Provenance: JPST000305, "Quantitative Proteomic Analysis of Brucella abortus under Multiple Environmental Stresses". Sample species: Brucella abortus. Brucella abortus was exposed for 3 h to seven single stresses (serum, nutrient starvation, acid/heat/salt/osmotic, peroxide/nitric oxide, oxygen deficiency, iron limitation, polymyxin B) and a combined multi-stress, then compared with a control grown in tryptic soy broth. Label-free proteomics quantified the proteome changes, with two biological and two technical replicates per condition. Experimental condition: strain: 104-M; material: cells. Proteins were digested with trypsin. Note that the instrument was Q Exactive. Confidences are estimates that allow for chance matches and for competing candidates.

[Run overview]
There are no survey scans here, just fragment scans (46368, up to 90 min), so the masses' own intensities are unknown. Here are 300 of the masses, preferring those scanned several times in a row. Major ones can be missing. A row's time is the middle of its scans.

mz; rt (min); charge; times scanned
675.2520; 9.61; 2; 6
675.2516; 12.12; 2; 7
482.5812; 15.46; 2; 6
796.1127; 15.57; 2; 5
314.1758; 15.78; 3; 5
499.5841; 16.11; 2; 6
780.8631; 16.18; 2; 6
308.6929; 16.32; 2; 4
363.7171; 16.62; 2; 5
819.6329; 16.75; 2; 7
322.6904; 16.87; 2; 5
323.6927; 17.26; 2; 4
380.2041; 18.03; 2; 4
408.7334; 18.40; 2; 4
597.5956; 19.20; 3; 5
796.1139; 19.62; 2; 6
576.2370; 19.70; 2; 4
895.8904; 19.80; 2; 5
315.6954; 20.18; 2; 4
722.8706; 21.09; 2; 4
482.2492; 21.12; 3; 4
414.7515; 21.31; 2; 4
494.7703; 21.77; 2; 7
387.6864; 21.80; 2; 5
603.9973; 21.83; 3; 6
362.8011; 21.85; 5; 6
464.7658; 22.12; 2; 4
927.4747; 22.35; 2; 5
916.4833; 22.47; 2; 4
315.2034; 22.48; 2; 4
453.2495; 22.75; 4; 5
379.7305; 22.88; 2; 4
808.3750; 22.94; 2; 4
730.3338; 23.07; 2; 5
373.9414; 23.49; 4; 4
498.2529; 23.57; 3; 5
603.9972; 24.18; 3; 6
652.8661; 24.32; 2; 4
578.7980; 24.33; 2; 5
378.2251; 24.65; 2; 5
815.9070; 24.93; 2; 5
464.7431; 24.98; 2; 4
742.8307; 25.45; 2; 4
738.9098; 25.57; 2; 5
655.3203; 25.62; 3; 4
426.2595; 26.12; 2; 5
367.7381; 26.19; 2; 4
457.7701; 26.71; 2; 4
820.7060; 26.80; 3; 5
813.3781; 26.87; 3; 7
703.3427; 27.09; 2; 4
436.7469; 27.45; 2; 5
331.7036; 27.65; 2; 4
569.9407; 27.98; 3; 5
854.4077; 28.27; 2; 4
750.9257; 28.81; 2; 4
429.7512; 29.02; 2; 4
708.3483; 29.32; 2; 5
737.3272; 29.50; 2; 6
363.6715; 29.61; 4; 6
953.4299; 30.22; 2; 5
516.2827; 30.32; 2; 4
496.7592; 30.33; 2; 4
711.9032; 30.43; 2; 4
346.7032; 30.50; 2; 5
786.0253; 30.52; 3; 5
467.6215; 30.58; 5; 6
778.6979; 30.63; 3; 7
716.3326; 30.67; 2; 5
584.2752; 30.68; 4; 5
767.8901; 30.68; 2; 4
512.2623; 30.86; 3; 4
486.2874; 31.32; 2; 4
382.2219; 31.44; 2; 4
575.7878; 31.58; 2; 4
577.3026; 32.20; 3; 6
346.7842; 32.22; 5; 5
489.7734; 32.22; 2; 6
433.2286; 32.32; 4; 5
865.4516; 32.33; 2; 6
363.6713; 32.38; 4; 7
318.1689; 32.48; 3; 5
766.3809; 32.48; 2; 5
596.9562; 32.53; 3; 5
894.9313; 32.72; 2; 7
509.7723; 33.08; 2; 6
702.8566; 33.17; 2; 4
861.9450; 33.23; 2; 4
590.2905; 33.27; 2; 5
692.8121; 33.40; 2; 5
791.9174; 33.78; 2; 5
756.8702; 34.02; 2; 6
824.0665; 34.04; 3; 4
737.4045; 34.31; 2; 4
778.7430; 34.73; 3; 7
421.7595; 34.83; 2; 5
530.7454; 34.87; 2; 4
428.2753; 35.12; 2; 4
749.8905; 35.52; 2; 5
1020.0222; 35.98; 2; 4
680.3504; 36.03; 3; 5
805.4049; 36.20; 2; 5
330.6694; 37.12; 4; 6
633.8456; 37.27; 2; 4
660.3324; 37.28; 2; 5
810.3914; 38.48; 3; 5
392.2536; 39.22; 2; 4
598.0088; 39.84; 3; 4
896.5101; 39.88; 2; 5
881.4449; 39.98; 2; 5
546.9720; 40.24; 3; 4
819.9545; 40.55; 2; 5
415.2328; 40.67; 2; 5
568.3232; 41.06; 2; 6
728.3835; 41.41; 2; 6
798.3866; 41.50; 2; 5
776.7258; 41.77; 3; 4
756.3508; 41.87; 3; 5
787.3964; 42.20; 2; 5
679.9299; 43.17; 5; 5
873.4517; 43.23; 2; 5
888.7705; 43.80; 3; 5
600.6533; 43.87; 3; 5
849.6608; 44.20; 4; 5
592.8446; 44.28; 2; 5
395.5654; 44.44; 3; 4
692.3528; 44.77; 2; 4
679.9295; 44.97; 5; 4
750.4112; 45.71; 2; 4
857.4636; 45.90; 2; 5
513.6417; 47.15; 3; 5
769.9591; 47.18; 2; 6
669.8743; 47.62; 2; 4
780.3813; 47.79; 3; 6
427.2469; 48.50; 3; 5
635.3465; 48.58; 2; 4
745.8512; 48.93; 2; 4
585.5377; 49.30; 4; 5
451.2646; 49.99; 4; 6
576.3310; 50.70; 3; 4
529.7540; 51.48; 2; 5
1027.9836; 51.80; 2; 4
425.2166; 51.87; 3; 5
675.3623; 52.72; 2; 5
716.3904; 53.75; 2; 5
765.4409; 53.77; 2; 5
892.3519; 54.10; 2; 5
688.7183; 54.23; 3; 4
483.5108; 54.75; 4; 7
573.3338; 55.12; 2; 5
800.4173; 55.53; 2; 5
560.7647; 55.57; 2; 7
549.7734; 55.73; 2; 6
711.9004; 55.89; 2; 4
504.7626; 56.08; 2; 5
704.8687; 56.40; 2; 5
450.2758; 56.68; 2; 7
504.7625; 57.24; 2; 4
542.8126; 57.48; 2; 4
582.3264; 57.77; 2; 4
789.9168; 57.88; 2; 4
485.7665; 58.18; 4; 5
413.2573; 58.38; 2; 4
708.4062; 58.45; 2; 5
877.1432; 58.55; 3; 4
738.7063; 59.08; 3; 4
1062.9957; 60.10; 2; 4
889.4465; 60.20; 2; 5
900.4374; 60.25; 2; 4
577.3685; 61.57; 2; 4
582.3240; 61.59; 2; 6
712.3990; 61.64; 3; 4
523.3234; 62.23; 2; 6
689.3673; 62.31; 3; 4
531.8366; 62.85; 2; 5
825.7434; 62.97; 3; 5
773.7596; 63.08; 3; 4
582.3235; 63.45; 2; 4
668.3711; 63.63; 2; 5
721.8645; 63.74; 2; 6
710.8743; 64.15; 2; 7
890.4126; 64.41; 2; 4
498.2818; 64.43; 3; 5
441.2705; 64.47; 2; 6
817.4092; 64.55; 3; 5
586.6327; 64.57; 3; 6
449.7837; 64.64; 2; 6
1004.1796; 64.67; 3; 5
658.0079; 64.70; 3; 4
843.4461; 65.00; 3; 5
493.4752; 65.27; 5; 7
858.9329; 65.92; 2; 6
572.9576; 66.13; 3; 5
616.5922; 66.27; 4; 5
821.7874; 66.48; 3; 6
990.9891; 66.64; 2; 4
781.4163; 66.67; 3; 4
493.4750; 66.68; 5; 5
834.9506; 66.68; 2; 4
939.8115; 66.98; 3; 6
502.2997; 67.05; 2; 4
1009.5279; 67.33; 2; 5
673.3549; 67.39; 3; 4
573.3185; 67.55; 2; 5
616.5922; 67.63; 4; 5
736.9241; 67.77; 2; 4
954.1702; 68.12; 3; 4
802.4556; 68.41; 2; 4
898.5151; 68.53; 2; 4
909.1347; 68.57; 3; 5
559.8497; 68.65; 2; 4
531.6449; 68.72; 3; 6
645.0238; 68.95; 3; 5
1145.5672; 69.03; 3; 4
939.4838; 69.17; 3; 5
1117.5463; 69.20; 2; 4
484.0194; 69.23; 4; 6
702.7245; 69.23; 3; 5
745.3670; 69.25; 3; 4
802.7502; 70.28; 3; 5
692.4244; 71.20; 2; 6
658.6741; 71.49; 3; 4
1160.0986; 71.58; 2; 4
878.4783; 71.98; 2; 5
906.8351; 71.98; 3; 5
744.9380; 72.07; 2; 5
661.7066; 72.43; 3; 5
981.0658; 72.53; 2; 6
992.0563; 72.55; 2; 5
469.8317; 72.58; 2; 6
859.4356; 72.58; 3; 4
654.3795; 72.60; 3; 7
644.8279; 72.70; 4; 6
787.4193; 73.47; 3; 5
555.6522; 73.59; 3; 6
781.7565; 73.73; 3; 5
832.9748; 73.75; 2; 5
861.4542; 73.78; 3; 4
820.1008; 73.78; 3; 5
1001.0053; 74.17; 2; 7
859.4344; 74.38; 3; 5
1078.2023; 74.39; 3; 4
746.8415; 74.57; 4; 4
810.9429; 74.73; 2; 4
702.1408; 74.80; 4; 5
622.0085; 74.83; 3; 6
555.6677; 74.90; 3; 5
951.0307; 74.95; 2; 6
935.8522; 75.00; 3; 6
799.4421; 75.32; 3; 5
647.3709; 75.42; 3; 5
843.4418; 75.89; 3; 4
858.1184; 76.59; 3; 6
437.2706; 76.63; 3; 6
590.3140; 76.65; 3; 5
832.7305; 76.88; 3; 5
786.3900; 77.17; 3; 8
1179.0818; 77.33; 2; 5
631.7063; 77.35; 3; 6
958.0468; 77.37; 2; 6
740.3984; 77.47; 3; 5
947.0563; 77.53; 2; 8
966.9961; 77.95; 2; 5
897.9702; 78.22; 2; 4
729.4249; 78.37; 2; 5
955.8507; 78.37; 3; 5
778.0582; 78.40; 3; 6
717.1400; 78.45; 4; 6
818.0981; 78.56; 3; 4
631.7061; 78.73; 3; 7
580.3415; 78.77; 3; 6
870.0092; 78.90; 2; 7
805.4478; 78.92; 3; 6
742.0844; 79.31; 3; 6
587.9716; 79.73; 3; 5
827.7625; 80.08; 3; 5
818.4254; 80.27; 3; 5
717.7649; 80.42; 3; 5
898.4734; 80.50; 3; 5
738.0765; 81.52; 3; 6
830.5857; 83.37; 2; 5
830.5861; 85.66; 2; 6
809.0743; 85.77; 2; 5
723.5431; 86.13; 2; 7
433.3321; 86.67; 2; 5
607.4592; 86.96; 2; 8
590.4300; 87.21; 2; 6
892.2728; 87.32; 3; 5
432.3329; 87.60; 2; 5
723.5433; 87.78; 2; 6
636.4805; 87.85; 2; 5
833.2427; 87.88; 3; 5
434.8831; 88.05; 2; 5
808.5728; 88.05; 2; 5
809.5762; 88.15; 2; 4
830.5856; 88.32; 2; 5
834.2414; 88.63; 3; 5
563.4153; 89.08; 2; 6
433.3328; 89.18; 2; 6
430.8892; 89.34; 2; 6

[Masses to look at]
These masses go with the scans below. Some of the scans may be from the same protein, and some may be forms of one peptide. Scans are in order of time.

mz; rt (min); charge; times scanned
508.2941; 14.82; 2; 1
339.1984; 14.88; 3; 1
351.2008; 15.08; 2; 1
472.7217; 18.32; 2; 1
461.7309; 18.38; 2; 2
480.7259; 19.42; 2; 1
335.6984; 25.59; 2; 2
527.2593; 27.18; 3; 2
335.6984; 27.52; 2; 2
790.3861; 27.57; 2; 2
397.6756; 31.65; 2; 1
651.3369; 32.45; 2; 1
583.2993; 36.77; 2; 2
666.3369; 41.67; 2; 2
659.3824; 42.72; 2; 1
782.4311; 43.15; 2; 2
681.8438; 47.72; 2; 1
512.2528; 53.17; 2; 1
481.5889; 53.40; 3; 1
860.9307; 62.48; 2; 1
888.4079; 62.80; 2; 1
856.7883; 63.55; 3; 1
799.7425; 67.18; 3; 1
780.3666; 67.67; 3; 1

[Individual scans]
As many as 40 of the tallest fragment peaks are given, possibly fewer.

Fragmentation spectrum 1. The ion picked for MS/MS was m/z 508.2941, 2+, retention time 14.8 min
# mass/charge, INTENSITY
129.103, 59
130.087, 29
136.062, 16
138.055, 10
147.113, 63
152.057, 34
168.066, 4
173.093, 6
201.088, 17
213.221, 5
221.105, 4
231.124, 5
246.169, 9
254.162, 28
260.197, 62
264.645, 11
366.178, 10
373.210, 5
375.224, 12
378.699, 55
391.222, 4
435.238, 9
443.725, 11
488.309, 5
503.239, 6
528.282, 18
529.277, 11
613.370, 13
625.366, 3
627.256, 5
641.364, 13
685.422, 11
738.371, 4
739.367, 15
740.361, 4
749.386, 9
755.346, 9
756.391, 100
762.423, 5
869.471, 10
Likeliest peptide: RPHHIDLK
Confidence: almost certain
From: Large ribosomal subunit protein bL32 (rpmF, Q57BA8)
Fragment matches:
- y1, 147.113
- y2, 260.197
- y3, 375.224
- y4, 488.309
- y5, 625.366
- y6, 762.423
- b2, 254.162
- b3, 391.222
- b4, 528.282
- b4^2+, 264.645
- b5, 641.364
- b6, 756.391
- b6^2+, 378.699
- b7, 869.471
- b7^2+, 435.238
- y1-H2O, 129.103
- y1-NH3, 130.087
- b3-H2O, 373.210
- b6-H2O, 738.371
- b6-NH3, 739.367
- a5, 613.370
- internal-HID, 366.178
- internal-HHID, 503.239

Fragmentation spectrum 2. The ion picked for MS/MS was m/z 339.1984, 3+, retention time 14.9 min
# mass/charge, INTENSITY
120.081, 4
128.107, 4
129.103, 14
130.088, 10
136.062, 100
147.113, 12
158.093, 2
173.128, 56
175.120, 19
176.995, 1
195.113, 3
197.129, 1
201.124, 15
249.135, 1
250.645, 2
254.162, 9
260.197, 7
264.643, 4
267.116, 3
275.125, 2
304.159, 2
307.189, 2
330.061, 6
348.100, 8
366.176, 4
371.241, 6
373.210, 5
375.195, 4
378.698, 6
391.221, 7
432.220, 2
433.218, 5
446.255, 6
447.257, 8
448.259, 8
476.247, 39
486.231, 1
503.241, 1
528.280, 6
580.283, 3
Same neutral mass as scan 1, in a different charge state and at about the same time. The peaks in common include that scan's b2, b3, b4, b4^2+, b6^2+, y1 and y2.
Likeliest peptide: RPHHIDLK
Confidence: almost certain
From: Large ribosomal subunit protein bL32 (rpmF, Q57BA8)
Fragment matches:
- y1, 147.113
- y2, 260.197
- b2, 254.162
- b3, 391.221
- b4, 528.280
- b4^2+, 264.643
- b6^2+, 378.698
- y1-H2O, 129.103
- y1-NH3, 130.088
- b3-H2O, 373.210

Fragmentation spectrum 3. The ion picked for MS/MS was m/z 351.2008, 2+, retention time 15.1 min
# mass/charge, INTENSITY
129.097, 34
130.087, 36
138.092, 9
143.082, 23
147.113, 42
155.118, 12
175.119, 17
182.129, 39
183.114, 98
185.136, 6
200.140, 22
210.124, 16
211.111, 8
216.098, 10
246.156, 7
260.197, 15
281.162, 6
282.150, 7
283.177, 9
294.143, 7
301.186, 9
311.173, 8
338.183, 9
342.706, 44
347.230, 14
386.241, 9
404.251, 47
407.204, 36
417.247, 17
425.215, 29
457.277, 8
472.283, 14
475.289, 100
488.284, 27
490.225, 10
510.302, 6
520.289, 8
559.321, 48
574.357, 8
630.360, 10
Likeliest peptide: AAAAIER
Confidence: almost certain
From: tetrahydrofolate synthase (folC, Q57AF4)
Fragment matches:
- y1, 175.119
- y3, 417.247
- y4, 488.284
- y5, 559.321
- y6, 630.360
- b2, 143.082

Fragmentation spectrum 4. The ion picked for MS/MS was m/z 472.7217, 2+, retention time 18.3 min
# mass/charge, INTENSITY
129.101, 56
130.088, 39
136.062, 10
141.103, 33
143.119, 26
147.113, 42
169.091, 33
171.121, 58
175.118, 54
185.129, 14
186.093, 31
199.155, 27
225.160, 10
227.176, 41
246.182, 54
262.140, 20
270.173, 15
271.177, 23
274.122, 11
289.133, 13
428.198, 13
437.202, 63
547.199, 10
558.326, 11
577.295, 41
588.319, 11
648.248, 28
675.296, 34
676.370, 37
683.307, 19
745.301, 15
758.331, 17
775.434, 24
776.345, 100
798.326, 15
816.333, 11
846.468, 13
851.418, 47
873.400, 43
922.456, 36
Likeliest peptide: APTYVEDK with a sodium ion in place of a proton (+21.982 Da) (unlocalised)
Confidence: highly likely
From: Large ribosomal subunit protein bL32 (rpmF, Q57BA8)
Fragment matches:
- y1, 147.113
- y2, 262.140
- y5, 675.296
- y6, 776.345
- y7, 873.400
- y7^2+, 437.202
- b6, 683.307
- b7, 798.326
- y1-H2O, 129.101
- y1-NH3, 130.088
- y6-H2O, 758.331
- y7-H2O^2+, 428.198
- a2, 141.103

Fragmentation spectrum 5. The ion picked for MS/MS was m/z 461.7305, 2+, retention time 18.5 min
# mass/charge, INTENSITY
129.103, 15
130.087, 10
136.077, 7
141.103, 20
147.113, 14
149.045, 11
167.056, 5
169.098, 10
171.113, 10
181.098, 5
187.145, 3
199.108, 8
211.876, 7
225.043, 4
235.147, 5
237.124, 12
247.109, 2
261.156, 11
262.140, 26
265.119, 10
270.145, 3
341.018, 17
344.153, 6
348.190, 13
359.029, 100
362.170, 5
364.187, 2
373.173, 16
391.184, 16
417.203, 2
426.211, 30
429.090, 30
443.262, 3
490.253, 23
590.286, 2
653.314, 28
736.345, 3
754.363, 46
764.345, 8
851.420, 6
Relative to scan 4, the neutral mass is about 21.98 Da lighter. Recurring here: that scan's y1 and y2. Shifted by that mass, divided by the ion's charge: scan 4's y5 to 653.314, y6 to 754.363, y7 to 851.420, y7^2+ to 426.211.
Likeliest peptide: APTYVEDK
Confidence: almost certain
From: Large ribosomal subunit protein bL32 (rpmF, Q57BA8)
Fragment matches:
- y1, 147.113
- y2, 262.140
- y3, 391.184
- y4, 490.253
- y5, 653.314
- y6, 754.363
- y7, 851.420
- y7^2+, 426.211
- b2, 169.098
- b3, 270.145
- y1-H2O, 129.103
- y1-NH3, 130.087
- y3-H2O, 373.173
- y6-H2O, 736.345
- y7-H2O^2+, 417.203
- a2, 141.103
- internal-PT-CO, 171.113
- internal-PT-H2O, 181.098
- internal-PT, 199.108
- internal-TY-CO, 237.124
- internal-TY-H2O, 247.109
- internal-TY, 265.119
- internal-PTY, 362.170
- internal-TYV, 364.187
- internal-PTYVE, 590.286
- imm(Y), 136.077

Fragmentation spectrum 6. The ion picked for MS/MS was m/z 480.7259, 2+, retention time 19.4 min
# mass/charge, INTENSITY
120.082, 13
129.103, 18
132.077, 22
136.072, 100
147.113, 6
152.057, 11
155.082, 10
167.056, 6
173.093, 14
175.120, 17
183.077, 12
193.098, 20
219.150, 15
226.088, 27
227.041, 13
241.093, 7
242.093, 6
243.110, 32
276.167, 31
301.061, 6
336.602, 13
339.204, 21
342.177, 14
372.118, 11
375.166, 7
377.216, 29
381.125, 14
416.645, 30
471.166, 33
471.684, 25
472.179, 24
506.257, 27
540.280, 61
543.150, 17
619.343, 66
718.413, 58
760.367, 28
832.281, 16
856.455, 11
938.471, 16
Likeliest peptide: EAGYYTTR
Confidence: almost certain
From: ATP synthase beta subunit/transription termination factor rho (BruAb1_1518, Q57BY8)
Fragment matches:
- y1, 175.120
- y2, 276.167
- y3, 377.216
- y4, 540.280
- y6, 760.367
- b2-H2O, 183.077
- a2, 173.093

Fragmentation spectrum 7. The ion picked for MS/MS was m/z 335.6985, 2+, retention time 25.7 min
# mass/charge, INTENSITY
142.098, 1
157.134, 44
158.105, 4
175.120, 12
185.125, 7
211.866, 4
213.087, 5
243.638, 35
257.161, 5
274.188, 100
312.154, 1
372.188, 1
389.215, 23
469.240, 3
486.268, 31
Likeliest peptide: none found

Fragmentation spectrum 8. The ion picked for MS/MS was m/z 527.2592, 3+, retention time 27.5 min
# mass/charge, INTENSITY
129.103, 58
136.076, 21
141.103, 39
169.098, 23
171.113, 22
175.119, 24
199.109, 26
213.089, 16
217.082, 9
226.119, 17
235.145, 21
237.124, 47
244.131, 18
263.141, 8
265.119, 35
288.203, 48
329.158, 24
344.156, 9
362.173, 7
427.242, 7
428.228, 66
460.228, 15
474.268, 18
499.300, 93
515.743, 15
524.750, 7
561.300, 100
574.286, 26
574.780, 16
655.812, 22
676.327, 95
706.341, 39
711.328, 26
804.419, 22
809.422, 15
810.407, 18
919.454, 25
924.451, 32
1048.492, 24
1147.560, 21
Compared with scan 5, the neutral mass is about 657.31 Da heavier. Recurring here: scan 5's b2. Shifted by that mass: scan 5's y1 to 804.419 (y7 here), y2 to 919.454 (y8 here), y3 to 1048.492 (y9 here), y4 to 1147.560 (y10 here).
Likeliest peptide: APTYVEDKN[+0.9840]SGELR
Confidence: almost certain
From: Large ribosomal subunit protein bL32 (rpmF, Q57BA8)
Fragment matches:
- y1, 175.119
- y2, 288.203
- y4, 474.268
- y5, 561.300
- y6, 676.327
- y7, 804.419
- y8, 919.454
- y8^2+, 460.228
- y9, 1048.492
- y9^2+, 524.750
- y10, 1147.560
- y10^2+, 574.286
- y11^2+, 655.812
- y12^2+, 706.341
- b2, 169.098
- y9-H2O^2+, 515.743
- a2, 141.103
- internal-PT-CO, 171.113
- internal-PT, 199.109
- internal-YV-CO, 235.145
- internal-TY-CO, 237.124
- internal-DK, 244.131
- internal-YV, 263.141
- internal-TY, 265.119
- internal-PTY, 362.173
- imm(Y), 136.076

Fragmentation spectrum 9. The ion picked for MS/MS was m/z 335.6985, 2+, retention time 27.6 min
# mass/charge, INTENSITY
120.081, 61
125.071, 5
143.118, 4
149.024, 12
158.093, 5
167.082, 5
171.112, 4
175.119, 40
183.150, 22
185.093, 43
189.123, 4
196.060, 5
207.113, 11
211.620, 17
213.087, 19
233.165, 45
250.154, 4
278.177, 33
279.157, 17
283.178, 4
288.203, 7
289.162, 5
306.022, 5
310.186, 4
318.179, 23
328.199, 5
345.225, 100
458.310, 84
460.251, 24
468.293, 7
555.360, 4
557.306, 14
Likeliest peptide: LAAPGGGK
Confidence: less likely
From: tetrahydrofolate synthase (folC, Q57AF4), if the peptide is right
Fragment matches:
- y4, 318.179
- y7, 557.306
- y7^2+, 279.157

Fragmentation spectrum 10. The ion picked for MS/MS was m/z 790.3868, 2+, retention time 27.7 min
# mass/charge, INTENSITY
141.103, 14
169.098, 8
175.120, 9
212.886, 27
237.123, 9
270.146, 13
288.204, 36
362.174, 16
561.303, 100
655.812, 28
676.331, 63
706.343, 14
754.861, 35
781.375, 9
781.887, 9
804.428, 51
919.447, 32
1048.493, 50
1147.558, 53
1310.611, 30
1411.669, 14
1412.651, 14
The same neutral mass as scan 8, at another charge and at about the same time. The peaks in common include that scan's y5, y6, y7, y8, y9, y10, y11^2+ and y12^2+.
Likeliest peptide: APTYVEDKN[+0.9840]SGELR
Confidence: almost certain
From: Large ribosomal subunit protein bL32 (rpmF, Q57BA8)
Fragment matches:
- y1, 175.120
- y2, 288.204
- y5, 561.303
- y6, 676.331
- y7, 804.428
- y8, 919.447
- y9, 1048.493
- y10, 1147.558
- y11, 1310.611
- y11^2+, 655.812
- y12, 1411.669
- y12^2+, 706.343
- y13^2+, 754.861
- b2, 169.098
- b3, 270.146
- a2, 141.103
- precursor-H2O^2+, 781.375
- internal-PTY, 362.174

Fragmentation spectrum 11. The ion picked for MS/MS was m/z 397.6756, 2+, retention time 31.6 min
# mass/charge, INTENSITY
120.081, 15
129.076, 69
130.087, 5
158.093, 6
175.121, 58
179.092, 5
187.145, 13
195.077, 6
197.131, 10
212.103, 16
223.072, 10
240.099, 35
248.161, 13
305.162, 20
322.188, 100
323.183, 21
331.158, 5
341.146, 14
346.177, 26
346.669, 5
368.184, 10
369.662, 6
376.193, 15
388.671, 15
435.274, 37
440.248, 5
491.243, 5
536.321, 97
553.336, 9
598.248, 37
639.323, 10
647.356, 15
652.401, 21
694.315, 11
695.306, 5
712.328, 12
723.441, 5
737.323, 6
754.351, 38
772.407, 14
Likeliest peptide: no confident match

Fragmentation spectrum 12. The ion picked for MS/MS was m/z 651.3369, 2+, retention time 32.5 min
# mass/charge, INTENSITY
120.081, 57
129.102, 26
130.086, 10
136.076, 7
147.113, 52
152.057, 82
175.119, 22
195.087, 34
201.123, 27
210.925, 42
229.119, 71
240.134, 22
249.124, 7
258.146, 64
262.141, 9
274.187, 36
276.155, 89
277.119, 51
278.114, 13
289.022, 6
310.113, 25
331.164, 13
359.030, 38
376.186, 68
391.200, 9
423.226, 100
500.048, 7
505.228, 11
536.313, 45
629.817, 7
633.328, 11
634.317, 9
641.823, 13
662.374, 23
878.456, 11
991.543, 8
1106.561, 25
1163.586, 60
Likeliest peptide: unidentified

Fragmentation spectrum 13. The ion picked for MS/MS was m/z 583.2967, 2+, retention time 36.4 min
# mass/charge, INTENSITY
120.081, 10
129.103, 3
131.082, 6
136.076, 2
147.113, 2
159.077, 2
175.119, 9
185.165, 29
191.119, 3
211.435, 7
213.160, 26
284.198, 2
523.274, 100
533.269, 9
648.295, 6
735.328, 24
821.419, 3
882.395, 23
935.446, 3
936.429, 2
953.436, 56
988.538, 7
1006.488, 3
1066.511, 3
Likeliest peptide: VLAFSDEQTR
Confidence: almost certain
From: ATP synthase beta subunit/transription termination factor rho (BruAb1_1518, Q57BY8)
Fragment matches:
- y1, 175.119
- y4, 533.269
- y5, 648.295
- y6, 735.328
- y7, 882.395
- y8, 953.436
- y9, 1066.511
- b2, 213.160
- b3, 284.198
- a2, 185.165
- imm(F), 120.081

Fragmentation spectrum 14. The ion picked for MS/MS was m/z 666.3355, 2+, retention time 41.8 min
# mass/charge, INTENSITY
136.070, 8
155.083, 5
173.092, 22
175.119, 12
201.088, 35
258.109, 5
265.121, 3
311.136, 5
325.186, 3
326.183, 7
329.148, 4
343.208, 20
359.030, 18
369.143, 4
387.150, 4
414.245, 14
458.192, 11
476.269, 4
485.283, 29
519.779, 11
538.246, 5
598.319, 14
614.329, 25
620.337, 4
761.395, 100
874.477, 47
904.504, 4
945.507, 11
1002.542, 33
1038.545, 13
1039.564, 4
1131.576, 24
Likeliest peptide: AEEGAIFEAAPAR
Confidence: almost certain
From: ATP synthase beta subunit/transription termination factor rho (BruAb1_1518, Q57BY8)
Fragment matches:
- y1, 175.119
- y3, 343.208
- y4, 414.245
- y5, 485.283
- y6, 614.329
- y7, 761.395
- y8, 874.477
- y9, 945.507
- y10, 1002.542
- y11, 1131.576
- b2, 201.088
- b4, 387.150
- b5, 458.192
- y3-NH3, 326.183
- b4-H2O, 369.143
- a2, 173.092
- internal-EGA, 258.109

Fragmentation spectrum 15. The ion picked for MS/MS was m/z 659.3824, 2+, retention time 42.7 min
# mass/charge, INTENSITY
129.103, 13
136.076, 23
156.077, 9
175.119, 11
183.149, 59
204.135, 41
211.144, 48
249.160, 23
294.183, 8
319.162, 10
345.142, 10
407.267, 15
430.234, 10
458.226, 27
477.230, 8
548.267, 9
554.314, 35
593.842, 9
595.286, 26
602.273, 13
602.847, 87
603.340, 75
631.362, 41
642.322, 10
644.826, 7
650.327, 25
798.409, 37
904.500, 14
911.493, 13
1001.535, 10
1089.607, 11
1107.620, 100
Likeliest peptide: LPPVIHIAGTN[+0.9840]GK
Confidence: almost certain
From: tetrahydrofolate synthase (folC, Q57AF4)
Fragment matches:
- y2, 204.135
- y3, 319.162
- y5, 477.230
- y6, 548.267
- y8, 798.409
- y9, 911.493
- y11, 1107.620
- y11^2+, 554.314
- y12^2+, 602.847
- b2, 211.144
- b4, 407.267
- y1-H2O, 129.103
- y11-H2O, 1089.607
- y12-H2O^2+, 593.842
- a2, 183.149
- internal-PPV, 294.183
- internal-AGTN[+0.9840], 345.142

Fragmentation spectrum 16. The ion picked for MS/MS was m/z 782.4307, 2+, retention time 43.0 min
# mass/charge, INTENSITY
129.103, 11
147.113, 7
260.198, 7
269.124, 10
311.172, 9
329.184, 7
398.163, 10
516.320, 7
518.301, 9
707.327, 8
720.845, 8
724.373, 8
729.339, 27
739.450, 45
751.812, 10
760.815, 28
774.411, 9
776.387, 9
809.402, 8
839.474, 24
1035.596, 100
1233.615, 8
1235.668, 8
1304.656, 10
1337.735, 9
Likeliest peptide: AGLSAEPVHSVANALK
Confidence: highly likely
From: tetrahydrofolate synthase (folC, Q57AF4)
Fragment matches:
- y1, 147.113
- y2, 260.198
- y5, 516.320
- y8, 839.474
- y10, 1035.596
- y10^2+, 518.301
- y12, 1235.668
- b4, 329.184
- b13, 1233.615
- b14, 1304.656
- y1-H2O, 129.103
- b4-H2O, 311.172

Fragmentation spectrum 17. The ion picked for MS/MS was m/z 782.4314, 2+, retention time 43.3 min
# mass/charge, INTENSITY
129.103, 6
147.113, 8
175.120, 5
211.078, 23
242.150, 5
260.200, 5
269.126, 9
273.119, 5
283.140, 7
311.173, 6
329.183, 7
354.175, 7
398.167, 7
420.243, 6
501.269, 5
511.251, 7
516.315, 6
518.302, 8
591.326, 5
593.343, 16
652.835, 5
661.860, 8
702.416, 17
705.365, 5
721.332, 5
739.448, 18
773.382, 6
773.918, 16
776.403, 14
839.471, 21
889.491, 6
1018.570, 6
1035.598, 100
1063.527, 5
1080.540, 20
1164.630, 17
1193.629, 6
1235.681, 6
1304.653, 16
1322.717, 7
Same precursor as scan 16 and at about the same time. Recurring here: that scan's b14, y1, y2, y5, y8, y10, y10^2+ and y12.
Likeliest peptide: AGLSAEPVHSVANALK
Confidence: almost certain
From: tetrahydrofolate synthase (folC, Q57AF4)
Fragment matches:
- y1, 147.113
- y2, 260.200
- y5, 516.315
- y7, 702.416
- y8, 839.471
- y8^2+, 420.243
- y10, 1035.598
- y10^2+, 518.302
- y11, 1164.630
- y12, 1235.681
- y13, 1322.717
- y13^2+, 661.860
- b3, 242.150
- b4, 329.183
- b14, 1304.653
- b14^2+, 652.835
- y1-H2O, 129.103
- y10-NH3, 1018.570
- b4-H2O, 311.173
- b6-H2O, 511.251
- precursor-NH3^2+, 773.918
- internal-PVHSVA, 591.326

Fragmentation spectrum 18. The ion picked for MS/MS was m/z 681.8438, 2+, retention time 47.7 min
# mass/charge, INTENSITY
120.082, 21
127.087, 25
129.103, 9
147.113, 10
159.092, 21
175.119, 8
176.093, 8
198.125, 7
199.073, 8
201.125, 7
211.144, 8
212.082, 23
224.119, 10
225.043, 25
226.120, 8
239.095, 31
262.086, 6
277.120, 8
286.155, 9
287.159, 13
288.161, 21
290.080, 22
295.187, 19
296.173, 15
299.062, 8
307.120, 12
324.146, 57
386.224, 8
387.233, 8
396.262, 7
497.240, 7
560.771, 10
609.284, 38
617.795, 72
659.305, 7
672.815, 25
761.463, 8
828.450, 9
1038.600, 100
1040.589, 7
Likeliest peptide: none found

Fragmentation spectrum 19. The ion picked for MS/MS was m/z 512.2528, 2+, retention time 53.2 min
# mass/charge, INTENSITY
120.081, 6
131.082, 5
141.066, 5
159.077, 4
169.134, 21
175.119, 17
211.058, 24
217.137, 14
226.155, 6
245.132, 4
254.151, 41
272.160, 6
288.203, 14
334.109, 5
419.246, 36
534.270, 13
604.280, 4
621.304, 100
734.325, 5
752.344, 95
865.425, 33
Likeliest peptide: GTLMSDMLR
Confidence: almost certain
From: ATP synthase beta subunit/transription termination factor rho (BruAb1_1518, Q57BY8)
Fragment matches:
- y1, 175.119
- y2, 288.203
- y3, 419.246
- y4, 534.270
- y5, 621.304
- y6, 752.344
- y7, 865.425
- b2, 159.077
- b3, 272.160
- y5-NH3, 604.280
- y6-H2O, 734.325
- b2-H2O, 141.066
- b3-H2O, 254.151
- a2, 131.082
- internal-LM-CO, 217.137
- internal-LM, 245.132
- internal-MSD, 334.109

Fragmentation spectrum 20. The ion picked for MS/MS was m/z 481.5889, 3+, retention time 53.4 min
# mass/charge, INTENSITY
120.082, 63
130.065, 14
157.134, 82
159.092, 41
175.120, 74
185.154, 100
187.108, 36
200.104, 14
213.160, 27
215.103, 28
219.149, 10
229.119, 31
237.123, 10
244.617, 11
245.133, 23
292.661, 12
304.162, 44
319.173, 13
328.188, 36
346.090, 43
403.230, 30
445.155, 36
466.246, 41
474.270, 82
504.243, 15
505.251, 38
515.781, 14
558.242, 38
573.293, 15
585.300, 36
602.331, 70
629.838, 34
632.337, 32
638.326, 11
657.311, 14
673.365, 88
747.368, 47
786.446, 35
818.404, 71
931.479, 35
Likeliest peptide: LVDDDVLAQAVER
Confidence: almost certain
From: tetrahydrofolate synthase (folC, Q57AF4)
Fragment matches:
- y1, 175.120
- y2, 304.162
- y3, 403.230
- y4, 474.270
- y5, 602.331
- y6, 673.365
- y7, 786.446
- b2, 213.160
- b3, 328.188
- b5, 558.242
- b6, 657.311
- y5-NH3, 585.300
- y5-H2O^2+, 292.661
- internal-DDD, 346.090
- internal-VDDD, 445.155

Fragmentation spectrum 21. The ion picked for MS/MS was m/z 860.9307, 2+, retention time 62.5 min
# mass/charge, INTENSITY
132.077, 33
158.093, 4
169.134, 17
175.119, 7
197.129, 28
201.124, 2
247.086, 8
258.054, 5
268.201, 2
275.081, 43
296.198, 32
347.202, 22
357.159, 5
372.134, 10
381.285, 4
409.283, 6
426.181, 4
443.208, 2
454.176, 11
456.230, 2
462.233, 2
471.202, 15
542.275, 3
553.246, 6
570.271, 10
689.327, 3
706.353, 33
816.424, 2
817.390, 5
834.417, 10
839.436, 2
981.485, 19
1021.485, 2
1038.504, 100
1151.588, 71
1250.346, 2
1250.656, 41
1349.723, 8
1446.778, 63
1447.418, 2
Likeliest peptide: NC[+57.0215]PVVIGFQPFDTAR
Confidence: almost certain
From: tetrahydrofolate synthase (folC, Q57AF4)
Fragment matches:
- y1, 175.119
- y3, 347.202
- y4, 462.233
- y6, 706.353
- y7, 834.417
- y8, 981.485
- y9, 1038.504
- y10, 1151.588
- y11, 1250.656
- y12, 1349.723
- y13, 1446.778
- b2, 275.081
- b3, 372.134
- b4, 471.202
- b5, 570.271
- y1-NH3, 158.093
- y6-NH3, 689.327
- y7-NH3, 817.390
- y9-NH3, 1021.485
- b2-NH3, 258.054
- b4-NH3, 454.176
- b5-NH3, 553.246
- a2, 247.086
- a4, 443.208
- a5, 542.275
- internal-PV-CO, 169.134
- internal-PV, 197.129
- internal-PVV, 296.198
- internal-C[+57.0215]PV, 357.159
- internal-PVVI, 409.283
- internal-C[+57.0215]PVV, 456.230

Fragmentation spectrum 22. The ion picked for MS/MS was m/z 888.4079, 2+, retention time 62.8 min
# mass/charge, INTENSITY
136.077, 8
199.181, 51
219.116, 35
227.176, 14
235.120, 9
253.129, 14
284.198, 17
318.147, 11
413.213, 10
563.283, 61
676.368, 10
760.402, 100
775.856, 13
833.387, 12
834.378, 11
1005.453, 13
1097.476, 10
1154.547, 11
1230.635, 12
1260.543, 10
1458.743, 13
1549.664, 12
Likeliest peptide: not identified

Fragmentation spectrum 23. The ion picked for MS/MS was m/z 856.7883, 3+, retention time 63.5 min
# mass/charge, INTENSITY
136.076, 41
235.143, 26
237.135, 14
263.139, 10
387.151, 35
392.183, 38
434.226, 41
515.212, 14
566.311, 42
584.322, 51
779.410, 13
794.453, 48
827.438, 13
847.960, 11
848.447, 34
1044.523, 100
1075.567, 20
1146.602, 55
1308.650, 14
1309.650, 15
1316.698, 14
Likeliest peptide: HVFTVPIPSSDAGIANTELALSAEK at M+1
Confidence: highly likely
From: tetrahydrofolate synthase (folC, Q57AF4)
Fragment matches:
- y4, 434.226
- y10, 1075.567
- y11, 1146.602
- y13, 1316.698
- b2, 237.135
- b5, 584.322
- b7, 794.453
- b13, 1308.650
- b5-H2O, 566.311
- internal-PSSD, 387.151
- internal-PSSDAG, 515.212
- b13 13C, 1309.650

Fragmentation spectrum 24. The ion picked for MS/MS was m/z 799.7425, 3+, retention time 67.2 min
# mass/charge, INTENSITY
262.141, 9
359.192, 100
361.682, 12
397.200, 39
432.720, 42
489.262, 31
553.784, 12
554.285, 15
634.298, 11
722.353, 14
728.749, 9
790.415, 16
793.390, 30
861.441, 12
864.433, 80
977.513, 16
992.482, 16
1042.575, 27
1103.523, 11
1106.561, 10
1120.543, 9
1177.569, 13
Likeliest peptide: HQISNAAAAIEAVQMAGFNIPDK at M+1
Confidence: almost certain
From: tetrahydrofolate synthase (folC, Q57AF4)
Fragment matches:
- y2, 262.141
- y3, 359.192
- y7, 790.415
- y8, 861.441
- y9, 992.482
- y10, 1120.543
- b7, 722.353
- b7^2+, 361.682
- b8, 793.390
- b8^2+, 397.200
- b9, 864.433
- b9^2+, 432.720
- b10, 977.513
- b10^2+, 489.262
- b11, 1106.561
- b11^2+, 553.784
- y10-NH3, 1103.523
- b6-NH3, 634.298
- b11^2+ 13C, 554.285

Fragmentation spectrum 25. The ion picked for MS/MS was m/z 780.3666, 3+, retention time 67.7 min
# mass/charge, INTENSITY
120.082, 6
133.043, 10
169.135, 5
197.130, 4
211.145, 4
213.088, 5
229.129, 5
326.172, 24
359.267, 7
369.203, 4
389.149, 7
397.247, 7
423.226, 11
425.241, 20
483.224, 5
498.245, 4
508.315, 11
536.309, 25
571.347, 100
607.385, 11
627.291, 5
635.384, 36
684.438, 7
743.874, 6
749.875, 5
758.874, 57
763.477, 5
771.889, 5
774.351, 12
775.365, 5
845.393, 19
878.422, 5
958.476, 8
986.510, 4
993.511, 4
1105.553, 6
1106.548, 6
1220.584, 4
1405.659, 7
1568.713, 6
Likeliest peptide: LDC[+57.0215]PVSVYGQDFLAFEEHGR
Confidence: almost certain
From: tetrahydrofolate synthase (folC, Q57AF4)
Fragment matches:
- y3, 369.203
- y4, 498.245
- y5, 627.291
- y6, 774.351
- y7, 845.393
- y8, 958.476
- y9, 1105.553
- y10, 1220.584
- y12, 1405.659
- y13, 1568.713
- b3, 389.149
- imm(F), 120.082
- imm(C(cam)), 133.043
- y9 13C, 1106.548

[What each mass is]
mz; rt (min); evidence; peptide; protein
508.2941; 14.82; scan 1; RPHHIDLK; rpmF
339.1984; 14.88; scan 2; RPHHIDLK; rpmF
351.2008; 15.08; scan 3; AAAAIER; folC
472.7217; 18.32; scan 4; APTYVEDK and a sodium ion in place of a proton (+21.982 Da), position not fixed by the fragments; rpmF
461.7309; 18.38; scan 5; APTYVEDK; rpmF
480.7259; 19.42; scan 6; EAGYYTTR; ATP synthase beta subunit/transription termination factor rho (Q57BY8)
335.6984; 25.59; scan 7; unknown; -
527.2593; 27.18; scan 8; APTYVEDKN[+0.9840]SGELR; rpmF
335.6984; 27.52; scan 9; LAAPGGGK (only a guess); folC, if the peptide is right
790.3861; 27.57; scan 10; APTYVEDKN[+0.9840]SGELR; rpmF
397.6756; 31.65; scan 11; unknown; -
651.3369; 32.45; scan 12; unknown; -
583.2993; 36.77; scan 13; VLAFSDEQTR; ATP synthase beta subunit/transription termination factor rho (Q57BY8)
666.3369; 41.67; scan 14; AEEGAIFEAAPAR; ATP synthase beta subunit/transription termination factor rho (Q57BY8)
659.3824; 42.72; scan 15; LPPVIHIAGTN[+0.9840]GK; folC
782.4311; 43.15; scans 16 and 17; AGLSAEPVHSVANALK; folC
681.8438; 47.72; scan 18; unknown; -
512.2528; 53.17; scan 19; GTLMSDMLR; ATP synthase beta subunit/transription termination factor rho (Q57BY8)
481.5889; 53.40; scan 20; LVDDDVLAQAVER; folC
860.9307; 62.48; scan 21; NC[+57.0215]PVVIGFQPFDTAR; folC
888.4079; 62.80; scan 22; unknown; -
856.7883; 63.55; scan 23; HVFTVPIPSSDAGIANTELALSAEK at M+1; folC
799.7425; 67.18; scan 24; HQISNAAAAIEAVQMAGFNIPDK at M+1; folC
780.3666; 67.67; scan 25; LDC[+57.0215]PVSVYGQDFLAFEEHGR; folC

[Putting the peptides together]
- Scans 1, 2, 4, 5, 8 and 10: 3 peptides of Large ribosomal subunit protein bL32 (rpmF, Q57BA8). These scans cover residues 24-45 of its 59 residues.
- Scans 3, 15, 16, 17, 20, 21, 23, 24 and 25: 8 peptides of tetrahydrofolate synthase (folC, Q57AF4). These scans cover residues 5-11, 41-53, 96-108, 193-207, 217-236, 257-279 and 366-406 of its 442 residues. Scan 9 may belong here too.
- Scans 6, 13, 14 and 19: 4 peptides of ATP synthase beta subunit/transription termination factor rho (BruAb1_1518, Q57BY8). These scans cover residues 34-41, 91-99, 213-225 and 351-360 of its 365 residues.